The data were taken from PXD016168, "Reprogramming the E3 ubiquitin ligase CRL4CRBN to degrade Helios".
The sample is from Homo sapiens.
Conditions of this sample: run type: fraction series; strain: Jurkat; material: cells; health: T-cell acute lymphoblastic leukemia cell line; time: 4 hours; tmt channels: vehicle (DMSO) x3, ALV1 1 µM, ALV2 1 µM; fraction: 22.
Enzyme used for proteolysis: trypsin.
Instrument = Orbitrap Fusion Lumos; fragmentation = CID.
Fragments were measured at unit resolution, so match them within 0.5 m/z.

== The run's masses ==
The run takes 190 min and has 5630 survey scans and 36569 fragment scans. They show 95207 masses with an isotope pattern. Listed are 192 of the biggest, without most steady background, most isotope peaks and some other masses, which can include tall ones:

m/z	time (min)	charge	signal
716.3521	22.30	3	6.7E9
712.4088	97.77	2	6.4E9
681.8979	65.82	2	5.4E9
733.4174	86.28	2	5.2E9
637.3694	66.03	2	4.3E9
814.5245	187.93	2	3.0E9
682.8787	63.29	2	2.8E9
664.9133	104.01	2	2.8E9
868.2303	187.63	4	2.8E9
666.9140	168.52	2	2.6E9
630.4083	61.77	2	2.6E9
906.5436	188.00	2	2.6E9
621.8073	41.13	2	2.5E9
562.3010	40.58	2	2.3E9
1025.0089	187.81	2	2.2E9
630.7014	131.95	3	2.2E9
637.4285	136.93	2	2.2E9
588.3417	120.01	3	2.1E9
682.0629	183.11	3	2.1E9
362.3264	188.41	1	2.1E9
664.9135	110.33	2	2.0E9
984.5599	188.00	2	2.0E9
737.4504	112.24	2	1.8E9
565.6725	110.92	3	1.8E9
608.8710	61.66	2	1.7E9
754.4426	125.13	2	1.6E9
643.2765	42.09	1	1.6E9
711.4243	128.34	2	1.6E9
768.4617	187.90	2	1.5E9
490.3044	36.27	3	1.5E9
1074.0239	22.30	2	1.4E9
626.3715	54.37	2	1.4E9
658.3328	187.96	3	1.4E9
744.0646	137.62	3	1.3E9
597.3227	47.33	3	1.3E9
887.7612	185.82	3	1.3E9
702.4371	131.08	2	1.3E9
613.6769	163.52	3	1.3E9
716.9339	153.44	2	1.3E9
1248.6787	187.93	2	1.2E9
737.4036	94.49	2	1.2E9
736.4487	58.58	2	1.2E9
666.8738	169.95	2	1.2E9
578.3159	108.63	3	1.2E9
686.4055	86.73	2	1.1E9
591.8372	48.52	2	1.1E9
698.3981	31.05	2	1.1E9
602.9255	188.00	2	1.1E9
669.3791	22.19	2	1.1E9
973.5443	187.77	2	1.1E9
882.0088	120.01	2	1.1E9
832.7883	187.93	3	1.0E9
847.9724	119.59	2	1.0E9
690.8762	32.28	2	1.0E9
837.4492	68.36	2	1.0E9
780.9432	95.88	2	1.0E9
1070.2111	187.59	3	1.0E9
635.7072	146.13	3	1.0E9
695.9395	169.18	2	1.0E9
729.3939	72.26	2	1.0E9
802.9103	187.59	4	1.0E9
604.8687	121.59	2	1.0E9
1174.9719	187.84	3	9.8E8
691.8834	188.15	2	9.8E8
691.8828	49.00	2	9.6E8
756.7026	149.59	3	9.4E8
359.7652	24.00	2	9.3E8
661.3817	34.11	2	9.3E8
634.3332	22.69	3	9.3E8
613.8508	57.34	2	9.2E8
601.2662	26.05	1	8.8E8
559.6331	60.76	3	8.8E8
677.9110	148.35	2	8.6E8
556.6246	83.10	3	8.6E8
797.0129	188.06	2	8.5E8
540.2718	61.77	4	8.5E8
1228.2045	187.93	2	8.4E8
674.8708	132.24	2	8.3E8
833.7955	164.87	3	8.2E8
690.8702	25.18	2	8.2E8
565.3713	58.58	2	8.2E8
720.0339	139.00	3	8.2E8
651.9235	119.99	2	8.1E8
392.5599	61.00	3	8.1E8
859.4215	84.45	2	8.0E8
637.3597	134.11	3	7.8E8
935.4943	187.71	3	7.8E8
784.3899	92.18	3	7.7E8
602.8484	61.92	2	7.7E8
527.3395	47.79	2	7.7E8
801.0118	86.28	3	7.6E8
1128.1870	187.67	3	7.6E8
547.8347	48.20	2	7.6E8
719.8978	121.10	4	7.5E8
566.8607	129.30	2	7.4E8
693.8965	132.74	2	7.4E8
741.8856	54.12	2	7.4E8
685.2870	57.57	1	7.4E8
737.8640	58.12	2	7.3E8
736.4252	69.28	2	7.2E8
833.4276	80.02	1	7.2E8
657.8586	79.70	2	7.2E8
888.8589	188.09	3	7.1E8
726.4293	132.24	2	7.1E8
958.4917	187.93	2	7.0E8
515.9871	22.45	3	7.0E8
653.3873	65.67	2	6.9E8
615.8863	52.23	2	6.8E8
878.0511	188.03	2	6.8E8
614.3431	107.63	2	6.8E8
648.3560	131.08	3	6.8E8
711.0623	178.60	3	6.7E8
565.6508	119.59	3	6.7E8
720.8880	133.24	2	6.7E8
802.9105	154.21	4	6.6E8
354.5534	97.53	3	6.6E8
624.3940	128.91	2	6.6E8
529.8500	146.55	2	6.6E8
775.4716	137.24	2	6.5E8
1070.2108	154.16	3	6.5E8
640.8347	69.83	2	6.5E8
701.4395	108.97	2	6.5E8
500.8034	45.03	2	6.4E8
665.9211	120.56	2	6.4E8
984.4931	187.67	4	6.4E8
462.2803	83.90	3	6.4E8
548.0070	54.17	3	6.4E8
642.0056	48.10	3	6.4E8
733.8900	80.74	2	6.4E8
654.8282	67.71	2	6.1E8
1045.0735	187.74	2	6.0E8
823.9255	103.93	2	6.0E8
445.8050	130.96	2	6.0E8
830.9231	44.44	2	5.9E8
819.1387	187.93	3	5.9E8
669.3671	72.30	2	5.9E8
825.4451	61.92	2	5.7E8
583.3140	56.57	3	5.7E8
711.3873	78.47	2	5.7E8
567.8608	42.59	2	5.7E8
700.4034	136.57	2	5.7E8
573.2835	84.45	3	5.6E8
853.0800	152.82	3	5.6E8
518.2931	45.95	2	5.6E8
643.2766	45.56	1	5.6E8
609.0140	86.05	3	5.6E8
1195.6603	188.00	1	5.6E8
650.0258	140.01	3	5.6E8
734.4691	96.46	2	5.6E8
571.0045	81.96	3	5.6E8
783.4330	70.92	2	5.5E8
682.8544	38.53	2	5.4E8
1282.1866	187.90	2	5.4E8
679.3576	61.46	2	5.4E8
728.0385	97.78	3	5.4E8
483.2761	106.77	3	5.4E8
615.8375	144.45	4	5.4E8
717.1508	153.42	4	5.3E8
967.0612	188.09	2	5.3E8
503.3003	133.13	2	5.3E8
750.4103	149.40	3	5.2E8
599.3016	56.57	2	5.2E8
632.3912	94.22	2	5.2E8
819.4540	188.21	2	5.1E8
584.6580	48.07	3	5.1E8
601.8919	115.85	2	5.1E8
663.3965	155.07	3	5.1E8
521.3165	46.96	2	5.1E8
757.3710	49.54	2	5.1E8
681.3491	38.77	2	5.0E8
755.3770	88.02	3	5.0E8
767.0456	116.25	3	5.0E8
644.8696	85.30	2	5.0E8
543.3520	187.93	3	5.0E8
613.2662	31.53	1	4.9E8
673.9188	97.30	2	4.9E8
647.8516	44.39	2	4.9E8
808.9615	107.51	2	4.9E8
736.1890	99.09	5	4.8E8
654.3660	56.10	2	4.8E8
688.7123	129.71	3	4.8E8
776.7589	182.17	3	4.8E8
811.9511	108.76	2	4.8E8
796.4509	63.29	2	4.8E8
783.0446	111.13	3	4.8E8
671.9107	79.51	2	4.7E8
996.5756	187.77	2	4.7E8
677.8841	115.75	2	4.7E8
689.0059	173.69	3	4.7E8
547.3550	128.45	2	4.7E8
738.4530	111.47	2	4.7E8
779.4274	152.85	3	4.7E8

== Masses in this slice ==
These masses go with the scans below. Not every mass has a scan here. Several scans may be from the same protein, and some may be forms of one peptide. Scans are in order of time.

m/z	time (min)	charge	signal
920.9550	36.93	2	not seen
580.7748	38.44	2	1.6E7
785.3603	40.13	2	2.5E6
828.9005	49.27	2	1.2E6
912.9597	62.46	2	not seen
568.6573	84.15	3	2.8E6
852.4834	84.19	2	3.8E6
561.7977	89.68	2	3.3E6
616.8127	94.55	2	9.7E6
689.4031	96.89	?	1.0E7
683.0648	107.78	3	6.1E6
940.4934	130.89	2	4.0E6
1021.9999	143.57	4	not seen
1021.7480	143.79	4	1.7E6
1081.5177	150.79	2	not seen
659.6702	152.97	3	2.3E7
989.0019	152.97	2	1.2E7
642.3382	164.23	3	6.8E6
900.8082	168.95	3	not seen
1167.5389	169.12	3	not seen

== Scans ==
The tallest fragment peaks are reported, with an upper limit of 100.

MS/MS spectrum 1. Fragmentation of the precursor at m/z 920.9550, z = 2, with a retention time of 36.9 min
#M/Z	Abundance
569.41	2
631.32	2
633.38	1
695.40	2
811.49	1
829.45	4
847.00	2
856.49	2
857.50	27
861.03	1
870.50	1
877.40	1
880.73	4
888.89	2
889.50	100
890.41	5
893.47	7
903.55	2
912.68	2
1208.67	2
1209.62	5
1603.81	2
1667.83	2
Peak identities:
  633.38 b3
Leading candidate: (+229.16)-M(+15.99)QQPQISVYSGSDR
Confidence: 0.60
Source protein: Polyhomeotic-like protein 3 (PHC3, Q8NDX5), if the peptide is right

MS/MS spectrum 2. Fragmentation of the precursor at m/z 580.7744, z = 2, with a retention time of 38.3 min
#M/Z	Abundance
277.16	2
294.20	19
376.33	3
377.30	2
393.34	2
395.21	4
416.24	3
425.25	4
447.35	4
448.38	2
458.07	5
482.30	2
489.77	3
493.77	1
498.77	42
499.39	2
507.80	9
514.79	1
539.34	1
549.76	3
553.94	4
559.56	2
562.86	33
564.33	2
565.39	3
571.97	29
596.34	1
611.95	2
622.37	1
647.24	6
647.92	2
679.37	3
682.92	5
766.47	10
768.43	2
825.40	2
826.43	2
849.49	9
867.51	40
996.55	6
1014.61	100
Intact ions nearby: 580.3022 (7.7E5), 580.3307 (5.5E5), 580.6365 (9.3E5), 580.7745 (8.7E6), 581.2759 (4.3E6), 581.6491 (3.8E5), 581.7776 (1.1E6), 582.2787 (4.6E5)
Peak identities:
  277.16 y2-NH3
  294.20 y2
  393.34 b1
  395.21 y3
  482.30 y4
  565.39 b3
  571.97 precursor-H2O 2+
  622.37 b4
  679.37 b5
  766.47 b6
  849.49 b7-H2O
  867.51 b7
  996.55 b8-H2O
  1014.61 b8
Leading candidate: (+229.16)-YGDGGSTFQ
Confidence: 0.99
Source protein: Heterogeneous nuclear ribonucleoprotein H (HNRNPH1, P31943)

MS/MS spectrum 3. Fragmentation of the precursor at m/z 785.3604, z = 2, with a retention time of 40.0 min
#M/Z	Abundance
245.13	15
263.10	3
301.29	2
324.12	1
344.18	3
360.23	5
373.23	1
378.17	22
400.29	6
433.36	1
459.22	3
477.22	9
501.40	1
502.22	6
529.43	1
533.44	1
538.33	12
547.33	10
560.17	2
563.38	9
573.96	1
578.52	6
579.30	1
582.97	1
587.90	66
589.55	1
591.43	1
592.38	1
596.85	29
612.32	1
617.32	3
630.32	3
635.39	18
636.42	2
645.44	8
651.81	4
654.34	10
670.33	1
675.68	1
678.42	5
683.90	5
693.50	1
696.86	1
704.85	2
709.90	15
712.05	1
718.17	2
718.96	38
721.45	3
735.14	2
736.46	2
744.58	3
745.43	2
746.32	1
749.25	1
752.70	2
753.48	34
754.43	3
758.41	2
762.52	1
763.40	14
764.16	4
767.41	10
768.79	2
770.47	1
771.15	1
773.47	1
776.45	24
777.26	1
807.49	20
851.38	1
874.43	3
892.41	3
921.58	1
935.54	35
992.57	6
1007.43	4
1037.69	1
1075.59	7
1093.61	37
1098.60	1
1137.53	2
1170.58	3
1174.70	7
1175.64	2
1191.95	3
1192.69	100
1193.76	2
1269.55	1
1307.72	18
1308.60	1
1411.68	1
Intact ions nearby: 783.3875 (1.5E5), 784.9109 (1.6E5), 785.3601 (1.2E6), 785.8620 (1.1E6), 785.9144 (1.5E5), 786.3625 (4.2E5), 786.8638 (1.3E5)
Peak identities:
  245.13 y2-H2O
  263.10 y2
  301.29 b1
  360.23 y3-H2O
  378.17 y3
  400.29 b2
  459.22 y4-H2O
  477.22 y4
  563.38 b3
  617.32 y6-H2O
  635.39 y6
  636.42 y6 M+1
  678.42 b4
  763.40 y7
  776.45 precursor-H2O 2+
  807.49 b5
  874.43 y8-H2O
  892.41 y8
  935.54 b6
  992.57 b7
  1007.43 y9
  1075.59 b8-H2O
  1093.61 b8
  1170.58 y10
  1174.70 b9-H2O
  1192.69 b9
  1193.76 b9 M+1
  1307.72 b10
  1308.60 b10 M+1
Leading candidate: (+229.16)-AVYDEQGTVDED
Confidence: 0.99
Source protein: DnaJ homolog subfamily C member 9 (DNAJC9, Q8WXX5)

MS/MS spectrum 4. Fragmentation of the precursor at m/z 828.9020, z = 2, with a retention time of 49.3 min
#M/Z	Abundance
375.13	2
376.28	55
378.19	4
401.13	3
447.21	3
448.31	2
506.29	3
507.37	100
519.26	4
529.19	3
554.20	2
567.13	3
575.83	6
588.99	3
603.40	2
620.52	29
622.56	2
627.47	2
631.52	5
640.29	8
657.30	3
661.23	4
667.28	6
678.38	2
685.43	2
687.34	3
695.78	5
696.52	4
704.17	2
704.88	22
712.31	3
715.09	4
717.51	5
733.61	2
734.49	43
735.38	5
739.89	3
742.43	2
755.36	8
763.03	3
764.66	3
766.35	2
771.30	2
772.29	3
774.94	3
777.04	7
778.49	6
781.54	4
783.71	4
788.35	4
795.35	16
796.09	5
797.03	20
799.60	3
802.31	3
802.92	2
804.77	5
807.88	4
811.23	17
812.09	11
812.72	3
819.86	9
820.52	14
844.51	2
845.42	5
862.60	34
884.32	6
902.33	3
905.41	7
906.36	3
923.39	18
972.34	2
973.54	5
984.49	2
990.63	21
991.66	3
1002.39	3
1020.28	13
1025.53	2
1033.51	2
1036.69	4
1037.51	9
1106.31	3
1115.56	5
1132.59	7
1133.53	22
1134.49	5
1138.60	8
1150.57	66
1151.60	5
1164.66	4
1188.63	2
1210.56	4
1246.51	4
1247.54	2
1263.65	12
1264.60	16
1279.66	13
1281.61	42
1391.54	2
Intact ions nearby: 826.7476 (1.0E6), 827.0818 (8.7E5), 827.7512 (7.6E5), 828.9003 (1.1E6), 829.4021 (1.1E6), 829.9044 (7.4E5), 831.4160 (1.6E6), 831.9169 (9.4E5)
Peak identities:
  376.28 y1
  378.19 b3
  507.37 y2
  603.40 y3-NH3
  620.52 y3
  640.29 y8 2+
  667.28 b5
  704.88 y9 2+
  717.51 y4-NH3
  734.49 y4
  735.38 y4 M+1
  795.35 b6
  819.86 precursor-H2O 2+
  862.60 y5
  905.41 b7-H2O
  923.39 b7
  990.63 y6
  991.66 y6 M+1
  1037.51 b8
  1133.53 b9-NH3
  1134.49 b9-NH3 M+1
  1150.57 y7 or b9
  1263.65 b10-H2O
  1264.60 b10-NH3
  1279.66 y8
  1281.61 b10
Leading candidate: TFEEC(+57.02)QQNLMK(+229.16)
Confidence: 0.99
Source protein: E3 SUMO-protein ligase RanBP2 (RANBP2, P49792)

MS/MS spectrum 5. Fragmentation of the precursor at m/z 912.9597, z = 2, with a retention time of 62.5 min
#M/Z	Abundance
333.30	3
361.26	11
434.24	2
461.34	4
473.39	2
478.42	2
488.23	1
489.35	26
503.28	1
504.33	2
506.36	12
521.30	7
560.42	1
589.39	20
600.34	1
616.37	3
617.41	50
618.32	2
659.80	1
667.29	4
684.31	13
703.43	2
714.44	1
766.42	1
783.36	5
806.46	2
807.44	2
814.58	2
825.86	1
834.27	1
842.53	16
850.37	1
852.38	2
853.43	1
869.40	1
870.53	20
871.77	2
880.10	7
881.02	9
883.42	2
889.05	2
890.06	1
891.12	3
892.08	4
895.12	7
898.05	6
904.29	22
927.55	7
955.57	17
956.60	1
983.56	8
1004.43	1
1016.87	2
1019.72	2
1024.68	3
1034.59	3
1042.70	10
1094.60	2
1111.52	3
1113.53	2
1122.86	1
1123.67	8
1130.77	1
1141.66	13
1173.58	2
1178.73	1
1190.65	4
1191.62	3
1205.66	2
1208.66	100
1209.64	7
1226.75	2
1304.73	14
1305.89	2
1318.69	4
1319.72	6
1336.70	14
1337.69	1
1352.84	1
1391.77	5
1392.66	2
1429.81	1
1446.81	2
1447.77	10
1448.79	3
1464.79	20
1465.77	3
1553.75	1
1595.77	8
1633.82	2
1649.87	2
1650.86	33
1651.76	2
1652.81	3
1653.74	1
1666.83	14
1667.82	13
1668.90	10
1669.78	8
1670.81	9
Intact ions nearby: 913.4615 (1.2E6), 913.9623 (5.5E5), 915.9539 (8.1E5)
Peak identities:
  333.30 a1
  361.26 b1
  434.24 y4
  461.34 a2
  489.35 b2
  504.33 y5-NH3
  521.30 y5
  589.39 a3
  617.41 b3
  618.32 b3 M+1
  667.29 y6-NH3
  684.31 y6
  783.36 y7
  842.53 b5
  870.53 y8
  904.29 precursor-H2O 2+
  927.55 a6
  955.57 b6
  956.60 b6 M+1
  983.56 y9
  1024.68 b7-H2O
  1042.70 b7
  1111.52 y10
  1123.67 b8-H2O
  1141.66 b8
  1190.65 y11-H2O
  1208.66 y11
  1209.64 y11 M+1
  1304.73 b9
  1305.89 b9 M+1
  1318.69 y12-H2O
  1319.72 y12-NH3
  1336.70 y12
  1337.69 y12 M+1
  1391.77 b10
  1392.66 b10 M+1
  1446.81 y13-H2O
  1447.77 y13-NH3
  1448.79 b11
  1464.79 y13
  1465.77 y13 M+1
  1633.82 b13-NH3
  1650.86 b13
  1651.76 b13 M+1
Leading candidate: (+229.16)-MQQPQISVYSGSDR
Confidence: 0.99
Source protein: Polyhomeotic-like protein 3 (PHC3, Q8NDX5)

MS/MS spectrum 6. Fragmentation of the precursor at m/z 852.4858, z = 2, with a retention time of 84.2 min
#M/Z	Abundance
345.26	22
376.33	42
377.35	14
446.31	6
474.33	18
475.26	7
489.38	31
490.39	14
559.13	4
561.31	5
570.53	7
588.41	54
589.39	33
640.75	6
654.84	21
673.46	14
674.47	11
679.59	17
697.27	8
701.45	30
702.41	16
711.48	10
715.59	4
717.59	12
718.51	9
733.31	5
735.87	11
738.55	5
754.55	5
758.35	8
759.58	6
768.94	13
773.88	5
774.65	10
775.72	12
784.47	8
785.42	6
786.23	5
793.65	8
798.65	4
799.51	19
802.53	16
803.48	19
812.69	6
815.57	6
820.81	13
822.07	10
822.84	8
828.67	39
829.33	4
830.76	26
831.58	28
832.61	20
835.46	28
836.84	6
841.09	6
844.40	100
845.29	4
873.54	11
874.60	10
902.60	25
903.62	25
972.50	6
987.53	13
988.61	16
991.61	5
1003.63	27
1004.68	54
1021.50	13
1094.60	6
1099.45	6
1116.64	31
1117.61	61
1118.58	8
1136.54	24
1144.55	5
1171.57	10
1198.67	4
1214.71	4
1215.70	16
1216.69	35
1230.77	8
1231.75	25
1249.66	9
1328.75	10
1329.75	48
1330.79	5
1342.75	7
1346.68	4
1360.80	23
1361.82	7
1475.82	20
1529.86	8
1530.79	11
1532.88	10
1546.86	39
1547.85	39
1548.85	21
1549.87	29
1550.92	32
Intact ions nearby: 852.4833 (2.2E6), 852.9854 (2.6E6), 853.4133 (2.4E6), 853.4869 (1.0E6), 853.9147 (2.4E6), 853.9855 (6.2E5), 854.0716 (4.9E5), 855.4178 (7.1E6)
Peak identities:
  345.26 b1
  376.33 y1
  377.35 y1 M+1
  446.31 a2
  474.33 b2
  475.26 b2 M+1
  489.38 y2
  490.39 y2 M+1
  559.13 y8 2+
  570.53 y3-H2O
  588.41 y3 or b3
  673.46 a4
  701.45 b4
  702.41 b4 M+1
  717.59 y4
  784.47 b5-H2O
  802.53 b5
  831.58 y5
  844.40 precursor-NH3 2+
  873.54 b6
  902.60 y6
  987.53 b7
  1003.63 y7
  1116.64 y8
  1198.67 b9-NH3
  1215.70 b9
  1230.77 y9
  1328.75 b10
  1342.75 y10-NH3
Leading candidate: (+229.16)-DENLTANEVLK(+229.16)
Confidence: 0.99
Source protein: Asparagine synthetase domain-containing protein 1 (ASNSD1, Q9NWL6)

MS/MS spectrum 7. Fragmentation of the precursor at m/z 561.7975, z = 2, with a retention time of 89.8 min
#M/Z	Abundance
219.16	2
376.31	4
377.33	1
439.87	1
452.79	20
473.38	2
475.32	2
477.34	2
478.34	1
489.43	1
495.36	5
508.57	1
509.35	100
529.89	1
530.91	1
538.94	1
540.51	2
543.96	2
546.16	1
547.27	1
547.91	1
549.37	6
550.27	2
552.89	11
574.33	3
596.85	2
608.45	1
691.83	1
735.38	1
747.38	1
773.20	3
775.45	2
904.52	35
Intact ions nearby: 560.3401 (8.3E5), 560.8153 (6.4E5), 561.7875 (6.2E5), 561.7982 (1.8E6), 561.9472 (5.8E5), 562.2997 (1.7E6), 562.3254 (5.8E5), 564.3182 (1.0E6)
Peak identities:
  549.37 b3
  550.27 b3 M+1
  552.89 precursor-H2O 2+
  574.33 y5
  904.52 b6
Leading candidate: (+229.16)-TFAPEEIS
Confidence: 0.99
Source protein: Endoplasmic reticulum chaperone BiP (HSPA5, P11021)

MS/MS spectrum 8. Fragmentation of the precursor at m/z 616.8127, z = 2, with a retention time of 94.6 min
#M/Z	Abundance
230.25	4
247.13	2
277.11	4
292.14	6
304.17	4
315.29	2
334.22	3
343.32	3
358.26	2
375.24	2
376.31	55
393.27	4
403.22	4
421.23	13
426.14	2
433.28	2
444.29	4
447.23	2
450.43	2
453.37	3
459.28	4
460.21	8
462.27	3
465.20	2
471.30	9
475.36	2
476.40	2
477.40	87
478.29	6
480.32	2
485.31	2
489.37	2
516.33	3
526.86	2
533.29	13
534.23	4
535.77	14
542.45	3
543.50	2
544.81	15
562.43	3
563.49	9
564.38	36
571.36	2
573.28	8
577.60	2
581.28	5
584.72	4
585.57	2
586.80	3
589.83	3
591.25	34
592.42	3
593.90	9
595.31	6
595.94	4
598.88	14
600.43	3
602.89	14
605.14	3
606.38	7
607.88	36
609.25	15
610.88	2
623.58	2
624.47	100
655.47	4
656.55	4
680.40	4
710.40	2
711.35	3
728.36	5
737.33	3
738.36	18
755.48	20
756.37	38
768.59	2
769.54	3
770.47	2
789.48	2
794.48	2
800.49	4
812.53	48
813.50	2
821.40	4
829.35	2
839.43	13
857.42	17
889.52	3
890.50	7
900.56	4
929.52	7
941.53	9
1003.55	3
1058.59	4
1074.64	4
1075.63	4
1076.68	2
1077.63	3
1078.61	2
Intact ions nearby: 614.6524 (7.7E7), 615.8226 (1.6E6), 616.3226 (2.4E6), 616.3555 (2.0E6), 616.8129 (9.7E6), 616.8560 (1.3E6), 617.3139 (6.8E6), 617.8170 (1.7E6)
Peak identities:
  292.14 b3
  376.31 y1
  393.27 a4
  403.22 b4-H2O
  421.23 b4
  460.21 b5-H2O
  471.30 y6 2+
  477.40 y2
  478.29 b5
  544.81 y7 2+
  564.38 y8-H2O 2+
  581.28 a6
  591.25 b6-H2O
  592.42 b6-H2O M+1
  607.88 precursor-H2O 2+
  609.25 b6
  624.47 y3
  728.36 a7
  738.36 b7-H2O
  755.48 y4
  756.37 b7
  794.48 y5-H2O
  812.53 y5
  813.50 y5 M+1
  839.43 b8-H2O
  857.42 b8
  941.53 y6
Leading candidate: SGFEGMFTK(+229.16)
Confidence: 0.99
Source protein: E3 SUMO-protein ligase RanBP2 (RANBP2, P49792)

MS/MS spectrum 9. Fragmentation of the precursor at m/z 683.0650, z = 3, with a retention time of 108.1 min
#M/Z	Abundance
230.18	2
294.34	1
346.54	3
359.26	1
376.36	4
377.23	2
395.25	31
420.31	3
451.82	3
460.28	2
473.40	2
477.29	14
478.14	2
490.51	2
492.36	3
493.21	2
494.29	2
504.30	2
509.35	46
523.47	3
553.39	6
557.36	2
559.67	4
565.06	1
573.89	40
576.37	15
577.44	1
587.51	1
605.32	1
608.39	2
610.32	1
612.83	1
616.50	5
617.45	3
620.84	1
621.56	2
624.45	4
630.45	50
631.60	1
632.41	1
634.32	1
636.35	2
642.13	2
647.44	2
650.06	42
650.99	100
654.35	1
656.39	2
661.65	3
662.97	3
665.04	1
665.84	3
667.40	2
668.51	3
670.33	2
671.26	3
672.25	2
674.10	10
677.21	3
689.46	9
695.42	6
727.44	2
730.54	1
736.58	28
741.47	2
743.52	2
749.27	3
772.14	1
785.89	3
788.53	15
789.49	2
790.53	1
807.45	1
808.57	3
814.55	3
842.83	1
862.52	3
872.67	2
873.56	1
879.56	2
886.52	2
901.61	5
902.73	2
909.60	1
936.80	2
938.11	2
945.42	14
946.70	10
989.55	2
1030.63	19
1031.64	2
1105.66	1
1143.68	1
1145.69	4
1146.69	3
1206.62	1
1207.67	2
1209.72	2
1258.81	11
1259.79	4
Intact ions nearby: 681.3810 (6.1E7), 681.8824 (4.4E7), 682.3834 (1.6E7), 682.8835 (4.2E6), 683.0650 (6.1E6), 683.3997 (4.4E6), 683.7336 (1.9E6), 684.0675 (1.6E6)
Peak identities:
  420.31 y4
  460.28 y5-NH3
  477.29 y5
  478.14 y5 M+1
  509.35 b5 2+
  576.37 y6
  577.44 y6 M+1
  689.46 y7
  736.58 b9 2+
  788.53 y8
  814.55 b11 2+
  901.61 y9
  1030.63 y10
  1031.64 y10 M+1
  1145.69 y11
  1258.81 y12
  1259.79 b7
Leading candidate: (+229.16)-K(+229.16)SDIDEIVLVGGSTR
Confidence: 0.99
Source protein: Endoplasmic reticulum chaperone BiP (HSPA5, P11021)

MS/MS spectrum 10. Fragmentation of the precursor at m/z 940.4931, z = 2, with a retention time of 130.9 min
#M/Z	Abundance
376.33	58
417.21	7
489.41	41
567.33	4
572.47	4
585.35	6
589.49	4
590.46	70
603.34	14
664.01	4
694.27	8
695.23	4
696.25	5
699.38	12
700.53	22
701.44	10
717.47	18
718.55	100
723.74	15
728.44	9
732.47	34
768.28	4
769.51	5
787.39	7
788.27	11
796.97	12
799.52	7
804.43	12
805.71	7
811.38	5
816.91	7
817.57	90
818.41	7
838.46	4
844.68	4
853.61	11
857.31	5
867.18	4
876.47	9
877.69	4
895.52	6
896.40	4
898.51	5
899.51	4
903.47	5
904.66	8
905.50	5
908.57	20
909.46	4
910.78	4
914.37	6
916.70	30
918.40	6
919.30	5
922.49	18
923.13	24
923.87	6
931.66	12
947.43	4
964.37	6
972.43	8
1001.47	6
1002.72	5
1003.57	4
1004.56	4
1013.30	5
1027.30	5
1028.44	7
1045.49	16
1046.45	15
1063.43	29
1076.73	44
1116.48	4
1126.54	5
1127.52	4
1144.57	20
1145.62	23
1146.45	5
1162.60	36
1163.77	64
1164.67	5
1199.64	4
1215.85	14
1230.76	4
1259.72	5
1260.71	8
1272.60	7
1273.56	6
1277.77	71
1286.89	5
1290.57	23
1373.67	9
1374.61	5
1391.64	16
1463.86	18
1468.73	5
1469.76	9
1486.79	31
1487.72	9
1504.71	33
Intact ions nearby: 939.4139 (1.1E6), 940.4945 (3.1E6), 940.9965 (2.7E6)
Peak identities:
  376.33 y1
  417.21 b4
  489.41 y2
  572.47 y3-H2O
  585.35 b5-H2O
  590.46 y3
  603.34 b5
  699.38 b6-H2O
  700.53 y4-H2O
  701.44 y4-H2O M+1
  717.47 b6
  718.55 y4
  732.47 y10 2+
  787.39 b7-NH3
  796.97 y11 2+
  799.52 y5-H2O
  804.43 b7
  817.57 y5
  818.41 y5 M+1
  853.61 y12 2+
  916.70 y6
  931.66 precursor-H2O 2+
  947.43 b8-NH3
  964.37 b8
  1045.49 b9-H2O
  1063.43 b9
  1076.73 y7
  1144.57 b10-H2O
  1145.62 b10-NH3 or y8-H2O
  1162.60 b10
  1163.77 y8
  1164.67 y8 M+1
  1259.72 y9-H2O
  1260.71 y9-NH3
  1272.60 b11-H2O
  1277.77 y9
  1290.57 b11
  1373.67 b12-H2O
  1391.64 b12
  1463.86 y10
  1486.79 b13-H2O
  1504.71 b13
Leading candidate: SSLEWNSC(+57.02)VVQTLK(+229.16)
Confidence: 0.99
Source protein: E3 SUMO-protein ligase RanBP2 (RANBP2, P49792) (or a close relative)

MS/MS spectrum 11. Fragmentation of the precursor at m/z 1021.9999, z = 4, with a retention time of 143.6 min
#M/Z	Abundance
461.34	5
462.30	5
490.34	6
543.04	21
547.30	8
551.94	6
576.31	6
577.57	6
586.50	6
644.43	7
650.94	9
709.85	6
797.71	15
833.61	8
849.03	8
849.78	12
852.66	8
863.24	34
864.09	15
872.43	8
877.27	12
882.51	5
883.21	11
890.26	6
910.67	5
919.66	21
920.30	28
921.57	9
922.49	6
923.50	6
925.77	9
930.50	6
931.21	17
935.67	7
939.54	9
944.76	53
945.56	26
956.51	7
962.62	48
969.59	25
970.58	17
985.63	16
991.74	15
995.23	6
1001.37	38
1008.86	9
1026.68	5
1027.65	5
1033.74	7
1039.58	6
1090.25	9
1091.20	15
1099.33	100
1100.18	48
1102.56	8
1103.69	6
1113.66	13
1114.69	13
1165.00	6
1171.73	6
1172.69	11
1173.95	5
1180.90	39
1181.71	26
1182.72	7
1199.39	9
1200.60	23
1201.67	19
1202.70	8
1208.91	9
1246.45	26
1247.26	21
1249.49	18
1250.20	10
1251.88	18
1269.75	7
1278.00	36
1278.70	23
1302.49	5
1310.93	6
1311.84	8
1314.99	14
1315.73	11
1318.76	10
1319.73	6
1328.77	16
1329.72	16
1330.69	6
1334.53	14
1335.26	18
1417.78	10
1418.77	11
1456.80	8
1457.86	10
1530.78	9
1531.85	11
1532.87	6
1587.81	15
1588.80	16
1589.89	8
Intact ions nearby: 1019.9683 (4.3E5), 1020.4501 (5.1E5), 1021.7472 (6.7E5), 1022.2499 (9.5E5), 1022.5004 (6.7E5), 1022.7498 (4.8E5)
Peak identities:
  490.34 b2
  547.30 b3
  644.43 b4
  863.24 b14 2+
  872.43 y8
  919.66 b23 3+
  921.57 b7-H2O
  922.49 b7-H2O M+1
  939.54 b7
  944.76 b15 2+
  962.62 b24 3+
  969.59 y9
  970.58 y9 M+1
  1026.68 y10
  1099.33 y21 2+
  1102.56 b8
  1103.69 b8 M+1
  1113.66 y11
  1180.90 y22 2+
  1200.60 y12
  1201.67 y12 M+1
  1246.45 b21 2+
  1249.49 y23 2+
  1278.00 y24 2+
  1314.99 b22 2+
  1318.76 b10
  1319.73 b10 M+1
  1328.77 y13
  1329.72 y13 M+1
  1334.53 y25 2+
  1417.78 b11
  1418.77 b11 M+1
  1456.80 y14
  1530.78 b12
  1531.85 b12 M+1
  1587.81 b13
  1588.80 b13 M+1
Leading candidate: (+229.16)-MEGPPPTYSEVIGHYPGSSFQHQQSSGPPSLLEGTR at M+1
Confidence: 0.90
Other possibilities: (+229.16)-MEGPPPTYSEVIGHYPGSSFQ(+0.98)HQQSSGPPSLLEGTR (0.05)
A deamidated peptide is hard to tell from a heavier isotope of the unmodified one.
Source protein: Protein TMEPAI (PMEPA1, Q969W9)

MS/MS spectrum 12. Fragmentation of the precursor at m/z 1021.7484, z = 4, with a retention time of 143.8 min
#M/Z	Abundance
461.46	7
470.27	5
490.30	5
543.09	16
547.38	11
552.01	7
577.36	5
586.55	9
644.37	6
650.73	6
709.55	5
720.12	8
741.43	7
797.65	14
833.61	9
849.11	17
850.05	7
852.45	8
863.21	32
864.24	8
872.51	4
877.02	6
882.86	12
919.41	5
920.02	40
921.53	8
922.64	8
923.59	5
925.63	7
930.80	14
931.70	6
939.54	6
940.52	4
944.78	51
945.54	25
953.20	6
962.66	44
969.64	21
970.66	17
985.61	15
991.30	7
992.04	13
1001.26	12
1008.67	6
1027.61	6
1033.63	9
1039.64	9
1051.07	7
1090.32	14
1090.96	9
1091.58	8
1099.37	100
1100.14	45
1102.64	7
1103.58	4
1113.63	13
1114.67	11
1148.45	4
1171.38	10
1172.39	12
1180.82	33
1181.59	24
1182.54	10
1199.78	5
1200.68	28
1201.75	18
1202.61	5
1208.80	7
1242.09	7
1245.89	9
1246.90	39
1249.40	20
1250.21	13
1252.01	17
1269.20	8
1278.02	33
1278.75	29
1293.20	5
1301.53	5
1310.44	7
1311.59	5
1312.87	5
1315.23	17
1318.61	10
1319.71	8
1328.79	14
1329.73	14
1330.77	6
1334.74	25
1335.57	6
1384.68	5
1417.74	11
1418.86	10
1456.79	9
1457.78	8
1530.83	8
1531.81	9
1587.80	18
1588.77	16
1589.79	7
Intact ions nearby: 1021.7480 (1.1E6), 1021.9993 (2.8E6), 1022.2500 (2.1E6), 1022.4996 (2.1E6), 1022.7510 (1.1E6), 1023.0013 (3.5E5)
Peak identities:
  490.30 b2
  547.38 b3
  644.37 b4
  741.43 b5
  797.65 y15 2+
  863.21 b14 2+
  872.51 y8
  921.53 b7-H2O
  939.54 b7
  940.52 b7 M+1
  944.78 b15 2+
  969.64 y9
  1008.67 y10-H2O
  1099.37 y21 2+
  1102.64 b8
  1103.58 b8 M+1
  1113.63 y11
  1114.67 y11 M+1
  1180.82 y22 2+
  1200.68 y12
  1201.75 y12 M+1
  1249.40 y23 2+
  1278.02 y24 2+
  1318.61 b10
  1319.71 b10 M+1
  1328.79 y13
  1329.73 y13 M+1
  1417.74 b11
  1418.86 b11 M+1
  1456.79 y14
  1457.78 y14 M+1
  1530.83 b12
  1531.81 b12 M+1
  1587.80 b13
  1588.77 b13 M+1
Leading candidate: (+229.16)-MEGPPPTYSEVIGHYPGSSFQHQQSSGPPSLLEGTR
Confidence: 0.99
Source protein: Protein TMEPAI (PMEPA1, Q969W9)

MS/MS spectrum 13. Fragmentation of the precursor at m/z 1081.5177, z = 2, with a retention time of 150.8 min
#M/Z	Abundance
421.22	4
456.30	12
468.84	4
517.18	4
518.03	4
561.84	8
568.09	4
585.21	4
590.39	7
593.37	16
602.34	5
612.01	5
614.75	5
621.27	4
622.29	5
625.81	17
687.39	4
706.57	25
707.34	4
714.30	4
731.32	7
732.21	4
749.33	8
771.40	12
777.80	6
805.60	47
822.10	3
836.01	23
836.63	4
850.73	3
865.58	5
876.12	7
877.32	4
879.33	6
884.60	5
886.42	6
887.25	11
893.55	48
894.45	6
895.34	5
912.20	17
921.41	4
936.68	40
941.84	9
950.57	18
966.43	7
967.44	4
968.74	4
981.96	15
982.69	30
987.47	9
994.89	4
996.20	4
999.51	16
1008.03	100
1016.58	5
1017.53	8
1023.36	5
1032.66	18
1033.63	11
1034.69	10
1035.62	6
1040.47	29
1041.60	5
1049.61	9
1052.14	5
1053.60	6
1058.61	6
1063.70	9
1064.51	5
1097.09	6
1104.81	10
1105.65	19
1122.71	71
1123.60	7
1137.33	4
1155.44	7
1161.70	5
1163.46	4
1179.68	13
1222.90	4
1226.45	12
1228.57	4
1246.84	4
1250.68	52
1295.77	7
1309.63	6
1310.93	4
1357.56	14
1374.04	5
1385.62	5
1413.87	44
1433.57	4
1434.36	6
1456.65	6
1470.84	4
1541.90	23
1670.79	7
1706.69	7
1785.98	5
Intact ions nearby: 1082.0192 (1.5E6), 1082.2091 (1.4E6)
Peak identities:
  456.30 b2
  593.37 b3
  621.27 y5
  625.81 b10 2+
  706.57 b4
  731.32 y6-H2O
  749.33 y6
  771.40 b12 2+
  805.60 b5
  836.01 b13 2+
  893.55 b14 2+
  912.20 y7
  936.68 b6
  950.57 b15 2+
  966.43 y8-NH3
  967.44 y8-NH3 M+1
  1008.03 b16 2+
  1023.36 y9-NH3
  1040.47 y9
  1041.60 y9 M+1
  1104.81 b8-H2O
  1122.71 b8
  1123.60 b8 M+1
  1155.44 y10
  1161.70 b9-H2O
  1179.68 b9
  1226.45 y11
  1250.68 b10
  1357.56 y12
  1413.87 b11
  1456.65 y13
  1541.90 b12
  1670.79 b13
  1706.69 y15
  1785.98 b14
Leading candidate: (+229.16)-ILHLVMADGAYQEDNDE
Confidence: 0.99
Source protein: Serine/threonine-protein kinase Nek1 (NEK1, Q96PY6)

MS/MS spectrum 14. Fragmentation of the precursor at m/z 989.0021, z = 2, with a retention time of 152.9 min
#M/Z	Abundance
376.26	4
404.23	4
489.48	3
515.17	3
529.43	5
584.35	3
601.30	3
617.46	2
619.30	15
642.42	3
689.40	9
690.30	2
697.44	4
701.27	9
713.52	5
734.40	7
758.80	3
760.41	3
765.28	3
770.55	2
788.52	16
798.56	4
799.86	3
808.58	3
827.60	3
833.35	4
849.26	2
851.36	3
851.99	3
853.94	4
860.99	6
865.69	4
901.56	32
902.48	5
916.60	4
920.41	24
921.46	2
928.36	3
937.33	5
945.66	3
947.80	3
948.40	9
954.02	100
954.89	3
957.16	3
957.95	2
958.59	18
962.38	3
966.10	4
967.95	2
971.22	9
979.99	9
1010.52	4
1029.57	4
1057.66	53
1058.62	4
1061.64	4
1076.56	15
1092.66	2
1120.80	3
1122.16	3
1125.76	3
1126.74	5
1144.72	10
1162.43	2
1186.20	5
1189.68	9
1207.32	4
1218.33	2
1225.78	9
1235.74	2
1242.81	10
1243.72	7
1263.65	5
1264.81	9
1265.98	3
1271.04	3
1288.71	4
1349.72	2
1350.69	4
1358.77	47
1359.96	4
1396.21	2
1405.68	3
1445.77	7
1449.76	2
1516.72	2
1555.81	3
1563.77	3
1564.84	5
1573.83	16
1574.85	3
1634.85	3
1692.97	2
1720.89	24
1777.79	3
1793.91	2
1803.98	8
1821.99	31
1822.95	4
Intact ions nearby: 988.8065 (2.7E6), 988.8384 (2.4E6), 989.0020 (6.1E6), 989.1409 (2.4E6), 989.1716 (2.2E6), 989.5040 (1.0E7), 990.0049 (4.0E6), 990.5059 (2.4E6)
Peak identities:
  404.23 y3
  601.30 y5-H2O
  619.30 y5
  689.40 b4
  690.30 b4 M+1
  734.40 y6
  760.41 a5
  770.55 b5-H2O
  788.52 b5
  833.35 y7
  901.56 b6
  920.41 y8
  921.46 y8 M+1
  958.59 b7
  979.99 precursor-H2O 2+
  1057.66 b8
  1076.56 y10
  1126.74 b9-H2O
  1144.72 b9
  1189.68 y11
  1225.78 b10-H2O
  1243.72 b10
  1288.71 y12
  1358.77 b11
  1359.96 b11 M+1
  1445.77 b12
  1555.81 b13-H2O
  1573.83 b13
  1574.85 b13 M+1
  1634.85 y15
  1692.97 a14
  1720.89 b14
  1803.98 b15-H2O
  1821.99 b15
  1822.95 b15 M+1
Leading candidate: (+229.16)-LGC(+57.02)EVLGVSVDSQFTH
Confidence: 0.99
Source protein: Peroxiredoxin-2 (PRDX2, P32119)

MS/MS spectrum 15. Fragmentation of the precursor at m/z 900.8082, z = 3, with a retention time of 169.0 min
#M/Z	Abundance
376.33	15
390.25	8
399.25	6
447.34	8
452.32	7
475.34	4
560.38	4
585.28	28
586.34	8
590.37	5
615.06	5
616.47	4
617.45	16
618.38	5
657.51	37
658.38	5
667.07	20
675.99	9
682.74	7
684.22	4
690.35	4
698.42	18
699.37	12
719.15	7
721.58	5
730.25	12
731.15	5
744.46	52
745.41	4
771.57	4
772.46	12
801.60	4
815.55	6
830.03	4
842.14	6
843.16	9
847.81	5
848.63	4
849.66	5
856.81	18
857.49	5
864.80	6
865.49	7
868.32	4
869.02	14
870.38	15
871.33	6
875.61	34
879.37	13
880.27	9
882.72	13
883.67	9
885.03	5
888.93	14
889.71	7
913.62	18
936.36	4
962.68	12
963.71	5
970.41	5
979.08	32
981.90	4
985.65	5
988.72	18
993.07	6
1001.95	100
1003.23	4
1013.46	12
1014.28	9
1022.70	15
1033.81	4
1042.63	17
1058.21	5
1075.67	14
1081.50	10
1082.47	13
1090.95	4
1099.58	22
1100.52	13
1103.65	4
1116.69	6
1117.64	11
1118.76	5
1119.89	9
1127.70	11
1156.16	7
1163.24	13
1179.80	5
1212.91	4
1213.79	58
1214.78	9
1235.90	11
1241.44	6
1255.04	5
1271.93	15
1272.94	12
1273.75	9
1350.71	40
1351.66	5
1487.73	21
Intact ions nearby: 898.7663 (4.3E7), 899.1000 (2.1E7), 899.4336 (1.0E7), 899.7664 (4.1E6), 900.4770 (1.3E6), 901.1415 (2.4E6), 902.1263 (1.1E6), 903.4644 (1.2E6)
Peak identities:
  376.33 y1
  390.25 b1
  447.34 y2
  475.34 a2
  560.38 y3
  617.45 b3
  618.38 b3 M+1
  657.51 y4
  658.38 y4 M+1
  667.07 b9-H2O 2+ or y10-H2O 2+
  675.99 y10 2+ or b9 2+
  744.46 y5 or b10 2+
  815.55 b5
  870.38 y13 2+
  875.61 y6
  913.62 b13 2+
  962.68 b6
  963.71 b6 M+1
  979.08 b14 2+
  988.72 y7
  1022.70 b15 2+
  1042.63 y16 2+
  1075.67 b7
  1099.58 y17 2+
  1116.69 y8
  1127.70 b17 2+
  1156.16 y18 2+
  1163.24 b18 2+
  1213.79 y9
  1214.78 y9 M+1
  1350.71 b9
  1351.66 b9 M+1
  1487.73 b10
Leading candidate: (+229.16)-C(+57.02)INPTFIC(+57.02)DHPQIMSPLAK(+229.16)
Confidence: 0.99
Source protein: Lysine--tRNA ligase (KARS1, Q15046)

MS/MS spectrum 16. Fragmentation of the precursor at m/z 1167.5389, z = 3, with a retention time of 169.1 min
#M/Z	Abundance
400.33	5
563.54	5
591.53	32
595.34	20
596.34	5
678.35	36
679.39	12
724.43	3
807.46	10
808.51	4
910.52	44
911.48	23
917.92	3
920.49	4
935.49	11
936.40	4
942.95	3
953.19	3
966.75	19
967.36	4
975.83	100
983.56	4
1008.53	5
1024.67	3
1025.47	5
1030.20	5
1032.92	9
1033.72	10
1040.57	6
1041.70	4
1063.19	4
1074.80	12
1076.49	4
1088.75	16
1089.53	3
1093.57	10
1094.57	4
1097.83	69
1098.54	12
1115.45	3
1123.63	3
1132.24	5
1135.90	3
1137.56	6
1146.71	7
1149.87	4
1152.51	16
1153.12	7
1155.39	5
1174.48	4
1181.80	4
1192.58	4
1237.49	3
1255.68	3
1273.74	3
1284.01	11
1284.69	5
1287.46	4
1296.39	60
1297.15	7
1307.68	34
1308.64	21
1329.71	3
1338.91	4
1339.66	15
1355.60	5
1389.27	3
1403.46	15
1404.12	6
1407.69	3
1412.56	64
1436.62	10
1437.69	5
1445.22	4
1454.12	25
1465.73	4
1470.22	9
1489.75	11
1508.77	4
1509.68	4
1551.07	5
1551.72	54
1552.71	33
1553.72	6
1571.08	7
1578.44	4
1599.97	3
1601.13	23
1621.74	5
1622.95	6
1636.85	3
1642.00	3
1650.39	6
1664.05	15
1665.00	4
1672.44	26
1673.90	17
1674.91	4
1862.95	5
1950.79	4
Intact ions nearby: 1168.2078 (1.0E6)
Against scan 3, the neutral mass is about 1930.89 Da heavier. Recurring here: scan 3's b2, b4, b5, b6, b8, b9 and b10.
Peak identities:
  400.33 b2
  591.53 y8 2+
  595.34 y4
  596.34 y4 M+1
  678.35 b4
  679.39 b4 M+1
  724.43 y5
  807.46 b5
  808.51 b5 M+1
  910.52 y6
  911.48 y6 M+1
  917.92 y14 2+
  935.49 b6
  936.40 b6 M+1
  966.75 y15-H2O 2+
  975.83 y15 2+
  1008.53 y7-NH3
  1025.47 y7
  1032.92 y16 2+
  1076.49 b8-NH3
  1088.75 y17-H2O 2+
  1093.57 b8
  1094.57 b8 M+1
  1097.83 y17 2+
  1192.58 b9
  1284.01 y21 2+
  1296.39 b21 2+
  1307.68 b10
  1308.64 b10 M+1
  1389.27 b22 2+
  1407.69 y10-NH3
  1412.56 y23 2+
  1436.62 b11
  1437.69 b11 M+1
  1454.12 b23 2+
  1508.77 y11-NH3
  1509.68 y11-NH3 M+1
  1551.72 b12
  1552.71 b12 M+1
  1601.13 y26 2+
  1621.74 y12-NH3
  1664.05 b26 2+
  1862.95 b15
Leading candidate: (+229.16)-AVYDEQGTVDEDS(+27.99)PVLTQDRDWEAYWR
Confidence: 0.50
Other possibilities: (+229.16)-AVYDEQGTVDEDSPVLT(+27.99)QDRDWEAYWR (0.30)
The fragments leave the site open.
Source protein: DnaJ homolog subfamily C member 9 (DNAJC9, Q8WXX5), if the peptide is right

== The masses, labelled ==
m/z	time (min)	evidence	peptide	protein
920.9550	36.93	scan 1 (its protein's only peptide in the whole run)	(+229.16)-M(+15.99)QQPQISVYSGSDR (uncertain)	PHC3, if the peptide is right (rests on one peptide)
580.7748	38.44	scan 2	(+229.16)-YGDGGSTFQ	HNRNPH1
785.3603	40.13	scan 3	(+229.16)-AVYDEQGTVDED	DNAJC9
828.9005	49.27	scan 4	TFEEC(+57.02)QQNLMK(+229.16)	RANBP2
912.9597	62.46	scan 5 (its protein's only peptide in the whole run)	(+229.16)-MQQPQISVYSGSDR	PHC3 (rests on one peptide)
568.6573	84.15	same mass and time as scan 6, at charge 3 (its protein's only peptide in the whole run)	(+229.16)-DENLTANEVLK(+229.16)	ASNSD1 (rests on one peptide)
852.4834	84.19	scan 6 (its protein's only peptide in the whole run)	(+229.16)-DENLTANEVLK(+229.16)	ASNSD1 (rests on one peptide)
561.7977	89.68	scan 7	(+229.16)-TFAPEEIS	HSPA5
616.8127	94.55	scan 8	SGFEGMFTK(+229.16)	RANBP2
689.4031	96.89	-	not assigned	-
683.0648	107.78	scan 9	(+229.16)-K(+229.16)SDIDEIVLVGGSTR	HSPA5
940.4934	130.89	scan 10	SSLEWNSC(+57.02)VVQTLK(+229.16)	RANBP2 (or a close relative)
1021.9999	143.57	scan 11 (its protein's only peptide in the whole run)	(+229.16)-MEGPPPTYSEVIGHYPGSSFQHQQSSGPPSLLEGTR at M+1	PMEPA1 (rests on one peptide)
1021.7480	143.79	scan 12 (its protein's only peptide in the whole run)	(+229.16)-MEGPPPTYSEVIGHYPGSSFQHQQSSGPPSLLEGTR	PMEPA1 (rests on one peptide)
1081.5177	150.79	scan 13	(+229.16)-ILHLVMADGAYQEDNDE	NEK1
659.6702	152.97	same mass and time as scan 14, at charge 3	(+229.16)-LGC(+57.02)EVLGVSVDSQFTH	PRDX2
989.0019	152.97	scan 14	(+229.16)-LGC(+57.02)EVLGVSVDSQFTH	PRDX2
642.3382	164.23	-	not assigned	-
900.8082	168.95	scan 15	(+229.16)-C(+57.02)INPTFIC(+57.02)DHPQIMSPLAK(+229.16)	KARS1
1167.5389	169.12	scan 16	(+229.16)-AVYDEQGTVDEDS(+27.99)PVLTQDRDWEAYWR (uncertain)	DNAJC9, if the peptide is right

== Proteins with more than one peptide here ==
- Scans 4, 8 and 10: 3 peptides of E3 SUMO-protein ligase RanBP2 (RANBP2, P49792). These scans cover residues 199-212, 1597-1605 and 3036-3046 of its 3224 residues. 1 of the peptides could also come from a close relative.
- Scans 7 and 9: 2 peptides of Endoplasmic reticulum chaperone BiP (HSPA5, P11021). These scans cover residues 139-146 and 353-367 of its 654 residues.